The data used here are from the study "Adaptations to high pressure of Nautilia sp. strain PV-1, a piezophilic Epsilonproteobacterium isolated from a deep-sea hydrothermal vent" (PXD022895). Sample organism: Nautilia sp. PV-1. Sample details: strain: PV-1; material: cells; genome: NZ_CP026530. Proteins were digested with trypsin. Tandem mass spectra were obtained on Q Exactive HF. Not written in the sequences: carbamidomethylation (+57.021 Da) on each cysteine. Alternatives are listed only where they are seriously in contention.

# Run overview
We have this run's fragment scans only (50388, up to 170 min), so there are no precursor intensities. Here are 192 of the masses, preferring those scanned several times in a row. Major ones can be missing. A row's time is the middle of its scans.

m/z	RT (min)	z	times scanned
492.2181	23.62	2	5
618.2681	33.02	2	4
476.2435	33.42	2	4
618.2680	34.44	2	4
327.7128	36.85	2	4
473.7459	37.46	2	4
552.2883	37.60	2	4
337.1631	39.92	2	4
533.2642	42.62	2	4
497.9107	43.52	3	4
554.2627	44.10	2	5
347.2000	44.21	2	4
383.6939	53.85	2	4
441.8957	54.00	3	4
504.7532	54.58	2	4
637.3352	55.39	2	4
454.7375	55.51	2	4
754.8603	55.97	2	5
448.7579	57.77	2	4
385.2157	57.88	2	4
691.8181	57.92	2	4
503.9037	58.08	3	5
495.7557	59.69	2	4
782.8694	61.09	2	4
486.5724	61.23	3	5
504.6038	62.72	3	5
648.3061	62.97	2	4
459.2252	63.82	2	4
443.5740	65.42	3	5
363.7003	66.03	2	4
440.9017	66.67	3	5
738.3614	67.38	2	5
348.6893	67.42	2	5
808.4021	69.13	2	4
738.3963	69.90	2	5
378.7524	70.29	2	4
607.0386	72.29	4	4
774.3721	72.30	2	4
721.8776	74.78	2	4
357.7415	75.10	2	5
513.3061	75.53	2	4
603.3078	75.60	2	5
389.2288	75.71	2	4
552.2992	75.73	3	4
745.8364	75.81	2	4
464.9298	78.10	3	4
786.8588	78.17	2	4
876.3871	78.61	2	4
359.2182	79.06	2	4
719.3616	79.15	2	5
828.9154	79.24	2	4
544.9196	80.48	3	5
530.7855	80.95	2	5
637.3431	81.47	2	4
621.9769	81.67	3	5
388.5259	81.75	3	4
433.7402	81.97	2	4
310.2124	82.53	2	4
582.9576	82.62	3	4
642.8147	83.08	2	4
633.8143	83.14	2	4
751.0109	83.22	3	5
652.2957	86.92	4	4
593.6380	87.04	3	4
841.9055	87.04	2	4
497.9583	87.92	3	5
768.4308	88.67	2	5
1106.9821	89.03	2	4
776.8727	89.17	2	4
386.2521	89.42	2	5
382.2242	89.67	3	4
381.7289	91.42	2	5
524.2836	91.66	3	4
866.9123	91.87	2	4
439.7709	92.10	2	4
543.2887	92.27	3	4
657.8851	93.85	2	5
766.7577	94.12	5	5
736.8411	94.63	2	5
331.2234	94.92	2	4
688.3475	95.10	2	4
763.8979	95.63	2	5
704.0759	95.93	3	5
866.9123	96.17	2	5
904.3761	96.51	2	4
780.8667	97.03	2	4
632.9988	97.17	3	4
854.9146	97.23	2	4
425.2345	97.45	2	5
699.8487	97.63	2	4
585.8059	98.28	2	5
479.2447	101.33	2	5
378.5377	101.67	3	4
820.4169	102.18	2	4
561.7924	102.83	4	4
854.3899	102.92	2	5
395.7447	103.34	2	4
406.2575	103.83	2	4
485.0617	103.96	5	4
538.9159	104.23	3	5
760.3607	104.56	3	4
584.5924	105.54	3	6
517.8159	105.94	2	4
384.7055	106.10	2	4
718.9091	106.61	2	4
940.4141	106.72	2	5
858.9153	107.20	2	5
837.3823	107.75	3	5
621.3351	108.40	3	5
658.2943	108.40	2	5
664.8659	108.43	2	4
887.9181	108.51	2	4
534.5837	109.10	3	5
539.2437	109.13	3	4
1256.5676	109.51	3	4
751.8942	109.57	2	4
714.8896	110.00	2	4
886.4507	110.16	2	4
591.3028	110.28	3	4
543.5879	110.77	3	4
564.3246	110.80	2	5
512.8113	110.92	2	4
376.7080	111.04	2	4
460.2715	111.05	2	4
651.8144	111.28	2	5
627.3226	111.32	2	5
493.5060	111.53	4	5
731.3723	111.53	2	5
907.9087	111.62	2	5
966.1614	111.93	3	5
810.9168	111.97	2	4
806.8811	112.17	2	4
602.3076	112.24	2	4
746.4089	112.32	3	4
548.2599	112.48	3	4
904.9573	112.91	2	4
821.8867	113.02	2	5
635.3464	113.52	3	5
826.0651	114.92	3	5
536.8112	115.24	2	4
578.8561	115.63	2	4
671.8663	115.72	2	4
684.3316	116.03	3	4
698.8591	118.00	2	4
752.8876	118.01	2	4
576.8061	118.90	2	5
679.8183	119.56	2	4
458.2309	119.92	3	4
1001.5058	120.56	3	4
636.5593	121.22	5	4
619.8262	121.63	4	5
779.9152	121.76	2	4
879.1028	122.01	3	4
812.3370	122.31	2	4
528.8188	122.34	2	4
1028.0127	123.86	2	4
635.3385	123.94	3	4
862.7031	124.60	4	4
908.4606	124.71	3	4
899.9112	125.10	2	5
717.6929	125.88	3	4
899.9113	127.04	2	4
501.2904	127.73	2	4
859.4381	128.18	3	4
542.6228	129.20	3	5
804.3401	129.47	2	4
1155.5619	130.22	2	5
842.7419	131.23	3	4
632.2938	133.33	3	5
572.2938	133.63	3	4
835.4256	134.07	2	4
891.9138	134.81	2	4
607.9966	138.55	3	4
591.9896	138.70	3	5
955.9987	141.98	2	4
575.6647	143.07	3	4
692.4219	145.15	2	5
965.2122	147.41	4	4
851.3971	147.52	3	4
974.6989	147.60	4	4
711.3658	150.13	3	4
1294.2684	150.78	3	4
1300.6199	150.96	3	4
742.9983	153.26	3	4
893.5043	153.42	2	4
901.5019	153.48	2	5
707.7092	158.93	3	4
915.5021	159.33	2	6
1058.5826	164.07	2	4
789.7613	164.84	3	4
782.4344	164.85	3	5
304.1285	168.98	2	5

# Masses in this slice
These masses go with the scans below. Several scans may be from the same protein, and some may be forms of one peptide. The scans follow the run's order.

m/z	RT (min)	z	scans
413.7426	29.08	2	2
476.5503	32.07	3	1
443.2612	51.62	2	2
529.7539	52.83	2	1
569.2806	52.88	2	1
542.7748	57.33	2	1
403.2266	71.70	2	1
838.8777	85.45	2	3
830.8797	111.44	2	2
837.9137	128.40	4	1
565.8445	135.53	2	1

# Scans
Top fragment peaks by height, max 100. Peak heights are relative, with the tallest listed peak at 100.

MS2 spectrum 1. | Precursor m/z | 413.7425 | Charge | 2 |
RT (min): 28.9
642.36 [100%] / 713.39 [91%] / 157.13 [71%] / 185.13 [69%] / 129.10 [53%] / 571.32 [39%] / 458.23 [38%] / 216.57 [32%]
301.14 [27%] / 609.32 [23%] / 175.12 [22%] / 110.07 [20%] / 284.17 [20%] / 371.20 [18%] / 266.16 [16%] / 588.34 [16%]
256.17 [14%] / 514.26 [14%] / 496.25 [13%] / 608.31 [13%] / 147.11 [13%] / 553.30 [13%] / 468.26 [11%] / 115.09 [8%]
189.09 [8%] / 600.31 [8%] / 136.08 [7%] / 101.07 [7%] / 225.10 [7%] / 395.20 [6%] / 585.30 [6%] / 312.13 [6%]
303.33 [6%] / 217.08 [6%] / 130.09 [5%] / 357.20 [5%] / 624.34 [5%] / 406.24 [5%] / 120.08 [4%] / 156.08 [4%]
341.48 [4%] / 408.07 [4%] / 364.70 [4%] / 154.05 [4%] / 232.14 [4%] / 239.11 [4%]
Fragment matches: y1 = 147.11; y2 = 284.17; y3 = 371.20; y4 = 458.23; y5 = 571.32; y6 = 642.36; y7 = 713.39; y7++ = 357.20; b2 = 185.13; b3 = 256.17; y1-H2O = 129.10; y1-NH3 = 130.09; y2-H2O = 266.16; y6-H2O = 624.34; a2 = 157.13; internal SH = 225.10; internal SSH = 312.13; immonium H = 110.07
Leading candidate: IAALSSHK
Estimated probability: 99%
Source protein: Transketolase (tkt, B9L6S7, Nautilia profundicola)

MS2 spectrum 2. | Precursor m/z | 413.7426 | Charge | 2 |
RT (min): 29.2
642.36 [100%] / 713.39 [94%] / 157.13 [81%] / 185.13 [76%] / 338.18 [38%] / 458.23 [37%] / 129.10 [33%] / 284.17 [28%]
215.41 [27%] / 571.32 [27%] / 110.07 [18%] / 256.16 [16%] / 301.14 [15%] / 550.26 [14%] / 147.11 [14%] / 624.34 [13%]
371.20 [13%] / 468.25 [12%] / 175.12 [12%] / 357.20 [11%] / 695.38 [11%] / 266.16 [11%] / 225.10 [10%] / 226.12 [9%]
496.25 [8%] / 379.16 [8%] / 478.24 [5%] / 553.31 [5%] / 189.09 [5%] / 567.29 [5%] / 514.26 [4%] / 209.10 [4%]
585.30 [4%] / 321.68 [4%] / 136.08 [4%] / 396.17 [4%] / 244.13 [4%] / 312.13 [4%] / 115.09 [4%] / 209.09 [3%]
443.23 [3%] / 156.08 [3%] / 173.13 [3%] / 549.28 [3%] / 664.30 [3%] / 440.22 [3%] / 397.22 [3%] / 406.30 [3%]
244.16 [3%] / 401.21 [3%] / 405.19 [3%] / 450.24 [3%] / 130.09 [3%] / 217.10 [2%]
The same precursor as scan 1 and at about the same time. Recurring here: scan 1's y1, y2, y3, y4, y5, y6, y7 and y7++.
Fragment matches: y1 = 147.11; y2 = 284.17; y3 = 371.20; y4 = 458.23; y5 = 571.32; y6 = 642.36; y6++ = 321.68; y7 = 713.39; y7++ = 357.20; b2 = 185.13; b3 = 256.16; y1-H2O = 129.10; y1-NH3 = 130.09; y2-H2O = 266.16; y4-H2O = 440.22; y5-H2O = 553.31; y6-H2O = 624.34; y7-H2O = 695.38; a2 = 157.13; internal SH = 225.10; internal SSH = 312.13; immonium H = 110.07
Leading candidate: IAALSSHK
Estimated probability: 99%
Source protein: Transketolase (tkt, B9L6S7, Nautilia profundicola)

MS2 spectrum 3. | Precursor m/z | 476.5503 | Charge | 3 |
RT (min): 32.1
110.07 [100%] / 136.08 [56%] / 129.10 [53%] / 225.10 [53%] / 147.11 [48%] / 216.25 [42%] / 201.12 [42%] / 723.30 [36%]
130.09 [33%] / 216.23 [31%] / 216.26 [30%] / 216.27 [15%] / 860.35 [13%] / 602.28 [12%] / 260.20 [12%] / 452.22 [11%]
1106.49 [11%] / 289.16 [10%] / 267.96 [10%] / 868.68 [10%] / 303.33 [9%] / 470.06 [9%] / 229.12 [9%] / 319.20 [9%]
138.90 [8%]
Fragment matches: y1 = 147.11; y3 = 319.20; y6 = 723.30; y7 = 860.35; y9 = 1106.49; y10++ = 602.28; b2 = 225.10; y1-H2O = 129.10; y1-NH3 = 130.09; y2-NH3 = 201.12; immonium H = 110.07
Leading candidate: HSPFVHCEDTAK
Estimated probability: 98%
Source protein: Desulfoferrodoxin ferrous iron-binding domain-containing protein (NAMH_0095, B9L7C4, Nautilia profundicola)

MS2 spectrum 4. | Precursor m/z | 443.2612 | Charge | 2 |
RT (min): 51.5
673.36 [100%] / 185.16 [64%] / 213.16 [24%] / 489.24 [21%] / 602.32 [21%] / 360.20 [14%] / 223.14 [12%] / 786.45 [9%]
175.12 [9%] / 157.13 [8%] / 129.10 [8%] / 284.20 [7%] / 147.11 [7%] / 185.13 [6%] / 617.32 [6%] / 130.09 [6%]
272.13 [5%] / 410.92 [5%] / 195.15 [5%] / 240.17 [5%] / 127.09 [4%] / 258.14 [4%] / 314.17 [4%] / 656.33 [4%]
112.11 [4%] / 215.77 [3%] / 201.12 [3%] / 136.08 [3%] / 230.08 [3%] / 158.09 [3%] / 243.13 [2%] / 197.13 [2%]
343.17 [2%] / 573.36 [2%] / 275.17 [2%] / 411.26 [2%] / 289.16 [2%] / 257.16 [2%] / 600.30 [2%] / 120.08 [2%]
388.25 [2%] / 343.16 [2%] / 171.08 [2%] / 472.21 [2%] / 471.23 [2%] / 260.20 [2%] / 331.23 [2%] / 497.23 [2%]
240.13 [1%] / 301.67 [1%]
Fragment matches: y1 = 175.12; y2 = 289.16; y3 = 360.20; y4 = 489.24; y5 = 602.32; y5++ = 301.67; y6 = 673.36; y7 = 786.45; b2 = 213.16; b3 = 284.20; y1-NH3 = 158.09; y2-NH3 = 272.13; y3-NH3 = 343.17; y4-H2O = 471.23; y4-NH3 = 472.21; y6-NH3 = 656.33; b2-H2O = 195.15; a2 = 185.16; internal IA-CO = 157.13; internal IA = 185.13; internal IE = 243.13; internal AIE = 314.17
Leading candidate: VIAIEANR
Estimated probability: 99%
Source protein: Transketolase (tkt, B9L6S7, Nautilia profundicola)

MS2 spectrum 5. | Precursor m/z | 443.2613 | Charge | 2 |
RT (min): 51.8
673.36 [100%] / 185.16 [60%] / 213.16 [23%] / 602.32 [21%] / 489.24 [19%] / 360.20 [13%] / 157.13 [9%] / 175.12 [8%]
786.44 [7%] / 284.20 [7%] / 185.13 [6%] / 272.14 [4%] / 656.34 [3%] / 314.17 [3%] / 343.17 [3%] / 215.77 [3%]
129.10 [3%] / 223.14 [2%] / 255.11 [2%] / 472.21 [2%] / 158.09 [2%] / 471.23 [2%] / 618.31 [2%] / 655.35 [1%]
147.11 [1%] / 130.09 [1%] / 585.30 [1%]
The same precursor as scan 4 and at about the same time. Shared peaks include that scan's b2, b3, y1, y3, y4, y5, y6 and y7.
Fragment matches: y1 = 175.12; y3 = 360.20; y4 = 489.24; y5 = 602.32; y6 = 673.36; y7 = 786.44; b2 = 213.16; b3 = 284.20; y1-NH3 = 158.09; y2-NH3 = 272.14; y3-NH3 = 343.17; y4-H2O = 471.23; y4-NH3 = 472.21; y5-NH3 = 585.30; y6-H2O = 655.35; y6-NH3 = 656.34; a2 = 185.16; internal IA-CO = 157.13; internal IA = 185.13; internal AIE = 314.17
Leading candidate: VIAIEANR
Estimated probability: 99%
Source protein: Transketolase (tkt, B9L6S7, Nautilia profundicola)

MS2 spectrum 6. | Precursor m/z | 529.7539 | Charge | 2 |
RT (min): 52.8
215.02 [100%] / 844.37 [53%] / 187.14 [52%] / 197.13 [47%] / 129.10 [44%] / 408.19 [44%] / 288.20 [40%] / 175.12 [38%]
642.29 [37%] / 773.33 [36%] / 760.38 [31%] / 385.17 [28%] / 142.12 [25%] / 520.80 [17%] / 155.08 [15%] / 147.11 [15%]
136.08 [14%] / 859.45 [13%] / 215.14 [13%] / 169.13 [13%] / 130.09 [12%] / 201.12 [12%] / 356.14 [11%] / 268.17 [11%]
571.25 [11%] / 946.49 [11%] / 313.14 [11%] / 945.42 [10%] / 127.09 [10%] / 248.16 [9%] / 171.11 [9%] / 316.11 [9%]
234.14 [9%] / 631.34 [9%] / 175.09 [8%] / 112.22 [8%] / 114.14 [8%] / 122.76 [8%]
Fragment matches: y1 = 147.11; y2 = 248.16; y3 = 408.19; y4 = 571.25; y5 = 642.29; y6 = 773.33; y7 = 844.37; y8 = 945.42; b2 = 215.14; y1-H2O = 129.10; y1-NH3 = 130.09; y5-NH3++ = 313.14; b2-H2O = 197.13; b3-H2O = 268.17; a2 = 187.14; immonium Y = 136.08
Leading candidate: LTAMAYCTK
Estimated probability: 99%
Source protein: Desulfoferrodoxin ferrous iron-binding domain-containing protein (NAMH_0095, B9L7C4, Nautilia profundicola)

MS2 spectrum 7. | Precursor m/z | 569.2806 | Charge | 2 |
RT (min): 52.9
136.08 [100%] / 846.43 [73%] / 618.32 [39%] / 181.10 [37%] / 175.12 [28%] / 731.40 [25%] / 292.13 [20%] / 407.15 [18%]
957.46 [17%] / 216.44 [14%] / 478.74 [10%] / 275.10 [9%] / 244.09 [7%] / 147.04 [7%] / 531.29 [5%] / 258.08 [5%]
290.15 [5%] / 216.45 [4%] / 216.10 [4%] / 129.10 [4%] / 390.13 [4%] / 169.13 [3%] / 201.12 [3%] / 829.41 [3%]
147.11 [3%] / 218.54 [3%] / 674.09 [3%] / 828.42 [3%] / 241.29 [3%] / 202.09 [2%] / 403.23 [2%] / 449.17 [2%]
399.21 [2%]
Fragment matches: y1 = 175.12; y2 = 290.15; y3 = 403.23; y4 = 531.29; y5 = 618.32; y6 = 731.40; y7 = 846.43; b2 = 292.13; b3 = 407.15; y7-H2O = 828.42; y7-NH3 = 829.41; y8-NH3 = 957.46; y8-H2O++ = 478.74; b2-NH3 = 275.10; b3-NH3 = 390.13; internal IS = 201.12; internal SQ = 216.10; internal QD = 244.09; immonium Y = 136.08
Leading candidate: YQDISQIDR
Estimated probability: 99%
Source protein: Desulfoferrodoxin ferrous iron-binding domain-containing protein (NAMH_0095, B9L7C4, Nautilia profundicola)

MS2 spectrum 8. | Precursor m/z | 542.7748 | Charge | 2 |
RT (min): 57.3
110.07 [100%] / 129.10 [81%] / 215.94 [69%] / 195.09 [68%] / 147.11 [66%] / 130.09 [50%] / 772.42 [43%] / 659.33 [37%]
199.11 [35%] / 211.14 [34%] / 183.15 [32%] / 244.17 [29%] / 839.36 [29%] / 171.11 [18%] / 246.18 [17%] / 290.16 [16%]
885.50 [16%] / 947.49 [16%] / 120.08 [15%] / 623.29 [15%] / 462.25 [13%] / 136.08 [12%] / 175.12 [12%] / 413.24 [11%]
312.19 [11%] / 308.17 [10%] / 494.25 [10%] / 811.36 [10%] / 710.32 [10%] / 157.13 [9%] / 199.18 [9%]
Fragment matches: y1 = 147.11; y2 = 246.18; y4 = 462.25; y8 = 947.49; b2 = 195.09; b3 = 308.17; b4 = 494.25; b5 = 623.29; b6 = 710.32; b7 = 839.36; y1-H2O = 129.10; y1-NH3 = 130.09; b3-H2O = 290.16; internal GL = 171.11; immonium H = 110.07
Leading candidate: HGLWESEVK
Estimated probability: 99%
Source protein: Desulfoferrodoxin ferrous iron-binding domain-containing protein (NAMH_0095, B9L7C4, Nautilia profundicola)

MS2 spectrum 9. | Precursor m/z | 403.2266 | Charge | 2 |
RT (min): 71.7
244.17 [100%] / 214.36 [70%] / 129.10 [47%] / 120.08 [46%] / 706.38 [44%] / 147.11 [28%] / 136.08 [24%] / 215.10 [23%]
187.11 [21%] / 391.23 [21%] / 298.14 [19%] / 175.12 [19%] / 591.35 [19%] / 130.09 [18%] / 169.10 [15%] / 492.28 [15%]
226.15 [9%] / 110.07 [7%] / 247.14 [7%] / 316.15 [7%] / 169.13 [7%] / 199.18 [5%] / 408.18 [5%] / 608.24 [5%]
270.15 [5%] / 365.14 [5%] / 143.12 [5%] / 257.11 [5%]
Fragment matches: y1 = 147.11; y2 = 244.17; y3 = 391.23; y4 = 492.28; y5 = 591.35; y6 = 706.38; b2 = 215.10; y1-H2O = 129.10; y1-NH3 = 130.09; y2-H2O = 226.15; a2 = 187.11; internal DVT-H2O = 298.14; internal DVT = 316.15; immonium F = 120.08
Leading candidate: VDVTFPK
Estimated probability: 99%
Source protein: DUF3108 domain-containing protein (NAMH_0058, B9L793, Nautilia profundicola)

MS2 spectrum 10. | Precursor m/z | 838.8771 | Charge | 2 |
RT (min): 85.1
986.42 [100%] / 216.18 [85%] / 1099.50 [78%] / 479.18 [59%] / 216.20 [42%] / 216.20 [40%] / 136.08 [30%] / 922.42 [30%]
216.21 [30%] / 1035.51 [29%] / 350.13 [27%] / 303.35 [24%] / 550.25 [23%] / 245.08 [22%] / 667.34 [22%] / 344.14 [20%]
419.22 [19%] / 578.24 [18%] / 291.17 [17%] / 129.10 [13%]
Fragment matches: y3 = 291.17; y5 = 419.22; y7 = 667.34; y10 = 986.42; y11 = 1099.50; y11++ = 550.25; b3 = 350.13; b4 = 479.18; b5 = 578.24; y1-H2O = 129.10; y11-CH4SO = 1035.51; internal DE = 245.08; internal DEV = 344.14; immonium Y = 136.08
Leading candidate: YADEVIGM(+15.99)N(+0.98)TFGASGK
Estimated probability: 80%
Source protein: Transketolase (tkt, B9L6S7, Nautilia profundicola), if the peptide is right

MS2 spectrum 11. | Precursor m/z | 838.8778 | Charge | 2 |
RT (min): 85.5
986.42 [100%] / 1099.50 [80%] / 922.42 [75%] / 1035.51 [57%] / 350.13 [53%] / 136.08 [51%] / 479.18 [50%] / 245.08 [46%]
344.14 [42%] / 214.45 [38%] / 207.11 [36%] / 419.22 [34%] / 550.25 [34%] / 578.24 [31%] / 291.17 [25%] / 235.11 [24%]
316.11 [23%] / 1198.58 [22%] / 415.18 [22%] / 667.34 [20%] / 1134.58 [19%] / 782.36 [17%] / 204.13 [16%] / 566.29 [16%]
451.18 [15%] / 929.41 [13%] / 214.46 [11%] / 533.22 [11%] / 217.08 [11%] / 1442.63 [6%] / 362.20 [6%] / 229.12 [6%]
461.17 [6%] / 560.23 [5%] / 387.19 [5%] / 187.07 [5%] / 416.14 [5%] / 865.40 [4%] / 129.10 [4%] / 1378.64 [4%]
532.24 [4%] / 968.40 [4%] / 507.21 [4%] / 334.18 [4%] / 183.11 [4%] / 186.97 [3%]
Fragment matches: y2 = 204.13; y3 = 291.17; y4 = 362.20; y5 = 419.22; y6 = 566.29; y7 = 667.34; y8 = 782.36; y9 = 929.41; y10 = 986.42; y11 = 1099.50; y12 = 1198.58; y14 = 1442.63; b2 = 235.11; b3 = 350.13; b4 = 479.18; b5 = 578.24; y1-H2O = 129.10; y9-CH4SO = 865.40; y10-CH4SO = 922.42; y10-H2O = 968.40; y11-CH4SO = 1035.51; y12-CH4SO = 1134.58; y14-CH4SO = 1378.64; b4-H2O = 461.17; b5-H2O = 560.23; a2 = 207.11; a4 = 451.18; a5 = 550.25; internal AD = 187.07; internal N(+0.98)T = 217.08; internal EV = 229.12; internal DE = 245.08; internal ADE = 316.11; internal DEV = 344.14; internal ADEV = 415.18; immonium Y = 136.08
Leading candidate: YADEVIGM(+15.99)N(+0.98)TFGASGK
Estimated probability: 99%
Source protein: Transketolase (tkt, B9L6S7, Nautilia profundicola)

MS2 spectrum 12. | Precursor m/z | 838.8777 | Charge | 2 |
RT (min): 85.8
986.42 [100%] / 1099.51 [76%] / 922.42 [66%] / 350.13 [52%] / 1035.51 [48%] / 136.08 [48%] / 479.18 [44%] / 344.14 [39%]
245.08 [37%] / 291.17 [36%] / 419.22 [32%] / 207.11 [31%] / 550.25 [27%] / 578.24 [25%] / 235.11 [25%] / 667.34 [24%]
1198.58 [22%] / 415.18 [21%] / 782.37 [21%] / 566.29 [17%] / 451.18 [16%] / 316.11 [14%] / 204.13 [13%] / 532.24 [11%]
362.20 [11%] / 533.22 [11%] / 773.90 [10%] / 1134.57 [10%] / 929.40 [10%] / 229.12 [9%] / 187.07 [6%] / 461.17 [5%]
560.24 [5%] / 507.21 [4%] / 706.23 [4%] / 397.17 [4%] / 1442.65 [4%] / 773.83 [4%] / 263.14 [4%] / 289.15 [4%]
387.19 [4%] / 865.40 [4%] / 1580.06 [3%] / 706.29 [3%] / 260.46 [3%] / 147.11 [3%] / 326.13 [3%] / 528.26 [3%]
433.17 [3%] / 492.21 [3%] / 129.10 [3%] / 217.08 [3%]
Same precursor as scan 11 and at about the same time. Shared peaks include that scan's y6, y7, y8, y9, y10, y11, y12 and y14.
Fragment matches: y1 = 147.11; y2 = 204.13; y3 = 291.17; y4 = 362.20; y5 = 419.22; y6 = 566.29; y7 = 667.34; y8 = 782.37; y9 = 929.40; y10 = 986.42; y11 = 1099.51; y12 = 1198.58; y14 = 1442.65; b2 = 235.11; b3 = 350.13; b4 = 479.18; b5 = 578.24; y1-H2O = 129.10; y9-CH4SO = 865.40; y10-CH4SO = 922.42; y11-CH4SO = 1035.51; y12-CH4SO = 1134.57; b4-H2O = 461.17; b5-H2O = 560.24; a2 = 207.11; a4 = 451.18; a5 = 550.25; internal AD = 187.07; internal N(+0.98)T = 217.08; internal EV = 229.12; internal DE = 245.08; internal ADE = 316.11; internal DEV-H2O = 326.13; internal DEV = 344.14; internal ADEV = 415.18; internal IGM(+15.99)N(+0.98) = 433.17; immonium Y = 136.08
Leading candidate: YADEVIGM(+15.99)N(+0.98)TFGASGK
Estimated probability: 99%
Source protein: Transketolase (tkt, B9L6S7, Nautilia profundicola)

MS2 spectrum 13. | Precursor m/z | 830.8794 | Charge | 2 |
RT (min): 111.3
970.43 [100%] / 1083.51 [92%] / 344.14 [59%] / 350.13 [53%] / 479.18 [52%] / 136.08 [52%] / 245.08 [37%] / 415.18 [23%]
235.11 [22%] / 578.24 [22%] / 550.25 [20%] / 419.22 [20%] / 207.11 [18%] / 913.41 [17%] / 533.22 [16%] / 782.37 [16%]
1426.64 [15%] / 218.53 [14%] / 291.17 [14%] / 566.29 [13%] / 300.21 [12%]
Compared with scan 12, the neutral mass is about 16.00 Da lighter. Recurring here: scan 12's b2, b3, b4, b5, y3, y5, y6 and y8. Shifted by that mass: scan 12's y9 to 913.41, y10 to 970.43, y11 to 1083.51, y14 to 1426.64.
Fragment matches: y3 = 291.17; y5 = 419.22; y6 = 566.29; y8 = 782.37; y9 = 913.41; y10 = 970.43; y11 = 1083.51; y14 = 1426.64; b2 = 235.11; b3 = 350.13; b4 = 479.18; b5 = 578.24; a2 = 207.11; a5 = 550.25; internal DE = 245.08; internal DEV = 344.14; internal ADEV = 415.18; immonium Y = 136.08
Leading candidate: YADEVIGMN(+0.98)TFGASGK
Estimated probability: 95%
Source protein: Transketolase (tkt, B9L6S7, Nautilia profundicola)

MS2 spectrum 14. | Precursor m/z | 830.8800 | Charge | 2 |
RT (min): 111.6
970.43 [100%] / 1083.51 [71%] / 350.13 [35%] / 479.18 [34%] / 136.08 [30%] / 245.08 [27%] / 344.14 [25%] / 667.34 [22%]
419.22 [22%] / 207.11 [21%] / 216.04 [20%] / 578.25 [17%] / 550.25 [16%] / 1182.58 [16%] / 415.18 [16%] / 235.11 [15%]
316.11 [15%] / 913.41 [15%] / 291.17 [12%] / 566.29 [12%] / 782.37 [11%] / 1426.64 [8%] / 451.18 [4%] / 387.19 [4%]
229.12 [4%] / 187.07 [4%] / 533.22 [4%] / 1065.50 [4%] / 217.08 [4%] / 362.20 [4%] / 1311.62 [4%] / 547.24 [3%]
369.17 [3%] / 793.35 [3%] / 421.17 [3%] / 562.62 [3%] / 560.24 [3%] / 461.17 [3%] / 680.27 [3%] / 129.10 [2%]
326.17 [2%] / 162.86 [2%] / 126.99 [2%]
Same precursor as scan 13 and at about the same time. The peaks in common include scan 13's y3, y5, y6, y8, y9, y10, y11 and y14.
Fragment matches: y3 = 291.17; y4 = 362.20; y5 = 419.22; y6 = 566.29; y7 = 667.34; y8 = 782.37; y9 = 913.41; y10 = 970.43; y11 = 1083.51; y12 = 1182.58; y13 = 1311.62; y14 = 1426.64; b2 = 235.11; b3 = 350.13; b4 = 479.18; b5 = 578.25; y1-H2O = 129.10; y11-H2O = 1065.50; b4-H2O = 461.17; b5-H2O = 560.24; a2 = 207.11; a4 = 451.18; a5 = 550.25; internal AD = 187.07; internal N(+0.98)T = 217.08; internal EV = 229.12; internal DE = 245.08; internal ADE = 316.11; internal DEV = 344.14; internal ADEV = 415.18; internal N(+0.98)TFG = 421.17; immonium Y = 136.08
Leading candidate: YADEVIGMN(+0.98)TFGASGK
Estimated probability: 99%
Source protein: Transketolase (tkt, B9L6S7, Nautilia profundicola)

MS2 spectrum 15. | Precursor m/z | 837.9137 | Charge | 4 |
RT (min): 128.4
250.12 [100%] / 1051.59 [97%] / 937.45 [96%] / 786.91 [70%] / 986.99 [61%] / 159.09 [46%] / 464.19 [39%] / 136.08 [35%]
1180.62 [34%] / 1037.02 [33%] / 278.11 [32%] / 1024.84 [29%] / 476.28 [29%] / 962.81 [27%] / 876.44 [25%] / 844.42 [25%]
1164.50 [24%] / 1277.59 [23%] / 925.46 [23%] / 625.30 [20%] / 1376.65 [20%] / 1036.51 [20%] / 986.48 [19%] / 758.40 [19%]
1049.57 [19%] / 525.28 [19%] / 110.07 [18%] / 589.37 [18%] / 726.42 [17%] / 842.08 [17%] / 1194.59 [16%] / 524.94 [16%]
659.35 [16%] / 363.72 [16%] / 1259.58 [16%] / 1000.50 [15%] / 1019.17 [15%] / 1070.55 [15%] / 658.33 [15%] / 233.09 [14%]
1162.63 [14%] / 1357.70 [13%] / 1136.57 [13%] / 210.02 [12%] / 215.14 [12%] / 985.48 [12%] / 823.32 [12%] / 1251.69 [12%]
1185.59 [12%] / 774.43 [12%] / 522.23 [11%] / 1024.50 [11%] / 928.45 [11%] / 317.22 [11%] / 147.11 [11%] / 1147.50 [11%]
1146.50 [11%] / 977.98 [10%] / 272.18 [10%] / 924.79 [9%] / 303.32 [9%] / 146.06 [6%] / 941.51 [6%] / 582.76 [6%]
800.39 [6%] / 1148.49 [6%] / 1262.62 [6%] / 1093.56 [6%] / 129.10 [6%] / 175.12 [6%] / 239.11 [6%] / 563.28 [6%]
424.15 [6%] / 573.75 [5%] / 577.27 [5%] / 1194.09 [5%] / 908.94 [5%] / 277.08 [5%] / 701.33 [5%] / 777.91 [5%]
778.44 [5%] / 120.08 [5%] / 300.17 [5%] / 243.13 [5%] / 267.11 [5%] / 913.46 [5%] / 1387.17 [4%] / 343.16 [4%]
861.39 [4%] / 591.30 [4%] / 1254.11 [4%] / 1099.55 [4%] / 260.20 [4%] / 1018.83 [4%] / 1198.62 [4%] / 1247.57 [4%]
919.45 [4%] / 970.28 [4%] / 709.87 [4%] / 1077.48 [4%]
Fragment matches: y1 = 175.12; y4 = 476.28; y5 = 589.37; y6 = 726.42; y6++ = 363.72; y9 = 1051.59; y10 = 1180.62; y11++ = 659.35; y12++ = 709.87; y13++ = 758.40; y14++ = 786.91; y14+++ = 524.94; y15++ = 844.42; y15+++ = 563.28; y16++ = 908.94; y17++ = 937.45; y17+++ = 625.30; y18++ = 986.99; y18+++ = 658.33; y19++ = 1036.51; y21++ = 1136.57; y22++ = 1194.09; y23++ = 1262.62; y23+++ = 842.08; y25+++ = 924.79; y27+++ = 1024.50; b2 = 278.11; b3 = 464.19; b4 = 577.27; b8 = 1077.48; b9 = 1164.50; b9++ = 582.76; b10 = 1277.59; b11 = 1376.65; y14-H2O++ = 777.91; y17-H2O++ = 928.45; y18-H2O++ = 977.98; y23-NH3++ = 1254.11; b9-H2O = 1146.50; b9-H2O++ = 573.75; b10-H2O = 1259.58; a2 = 250.12; internal IT = 215.14; internal TH = 239.11; internal HQ(+0.98) = 267.11; internal WI-CO = 272.18; internal WI = 300.17; immonium H = 110.07; immonium F = 120.08; immonium Y = 136.08; immonium W = 159.09; y14+++ isotope = 525.28; y27+++ isotope = 1024.84; y19++ isotope = 1037.02; b9-H2O isotope = 1147.50
Leading candidate: NYWIFTHDSIVVGEDGPTHQ(+0.98)PVEHITSLR
Estimated probability: 99%
Source protein: Transketolase (tkt, B9L6S7, Nautilia profundicola)

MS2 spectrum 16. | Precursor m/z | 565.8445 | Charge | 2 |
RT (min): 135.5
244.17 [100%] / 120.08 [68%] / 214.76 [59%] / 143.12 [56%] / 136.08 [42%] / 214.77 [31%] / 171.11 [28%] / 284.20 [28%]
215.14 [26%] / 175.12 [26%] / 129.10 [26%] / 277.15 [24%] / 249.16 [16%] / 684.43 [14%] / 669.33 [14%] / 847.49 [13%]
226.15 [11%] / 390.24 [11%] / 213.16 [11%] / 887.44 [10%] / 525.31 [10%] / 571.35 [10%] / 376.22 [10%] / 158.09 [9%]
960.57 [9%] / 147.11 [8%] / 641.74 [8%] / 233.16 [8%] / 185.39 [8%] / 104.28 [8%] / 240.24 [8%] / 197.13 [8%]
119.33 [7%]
Fragment matches: y1 = 147.11; y2 = 244.17; y5 = 571.35; y6 = 684.43; y7 = 847.49; y8 = 960.57; b2 = 171.11; b3 = 284.20; y1-H2O = 129.10; y2-H2O = 226.15; a2 = 143.12; internal LV = 213.16; internal LY-CO = 249.16; internal LY = 277.15; internal YLV = 376.22; internal ILY = 390.24; immonium Y = 136.08
Leading candidate: GILYLVIDPK
Estimated probability: 99%
Source protein: DUF3108 domain-containing protein (NAMH_0058, B9L793, Nautilia profundicola)

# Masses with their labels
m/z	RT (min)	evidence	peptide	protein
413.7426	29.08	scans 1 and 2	IAALSSHK	tkt
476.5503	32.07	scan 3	HSPFVHCEDTAK	Desulfoferrodoxin ferrous iron-binding domain-containing protein (B9L7C4)
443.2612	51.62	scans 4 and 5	VIAIEANR	tkt
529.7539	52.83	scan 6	LTAMAYCTK	Desulfoferrodoxin ferrous iron-binding domain-containing protein (B9L7C4)
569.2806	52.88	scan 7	YQDISQIDR	Desulfoferrodoxin ferrous iron-binding domain-containing protein (B9L7C4)
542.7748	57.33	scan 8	HGLWESEVK	Desulfoferrodoxin ferrous iron-binding domain-containing protein (B9L7C4)
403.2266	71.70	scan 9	VDVTFPK	DUF3108 domain-containing protein (B9L793)
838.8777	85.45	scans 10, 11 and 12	YADEVIGM(+15.99)N(+0.98)TFGASGK	tkt
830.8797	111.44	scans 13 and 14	YADEVIGMN(+0.98)TFGASGK	tkt
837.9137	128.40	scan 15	NYWIFTHDSIVVGEDGPTHQ(+0.98)PVEHITSLR	tkt
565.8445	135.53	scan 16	GILYLVIDPK	DUF3108 domain-containing protein (B9L793)

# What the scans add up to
- Scans 1, 2, 4, 5, 11, 12, 13, 14 and 15: 4 peptides of Transketolase (tkt, B9L6S7, Nautilia profundicola). These scans cover residues 421-457, 568-575 and 582-597 of its 618 residues. Scan 10 may belong here too.
- Scans 3, 6, 7 and 8: 4 peptides of Desulfoferrodoxin ferrous iron-binding domain-containing protein (NAMH_0095, B9L7C4, Nautilia profundicola). These scans cover residues 7-15, 25-36 and 105-122 of its 128 residues.
- Scans 9 and 16: 2 peptides of DUF3108 domain-containing protein (NAMH_0058, B9L793, Nautilia profundicola). These scans cover residues 167-173 and 206-215 of its 244 residues.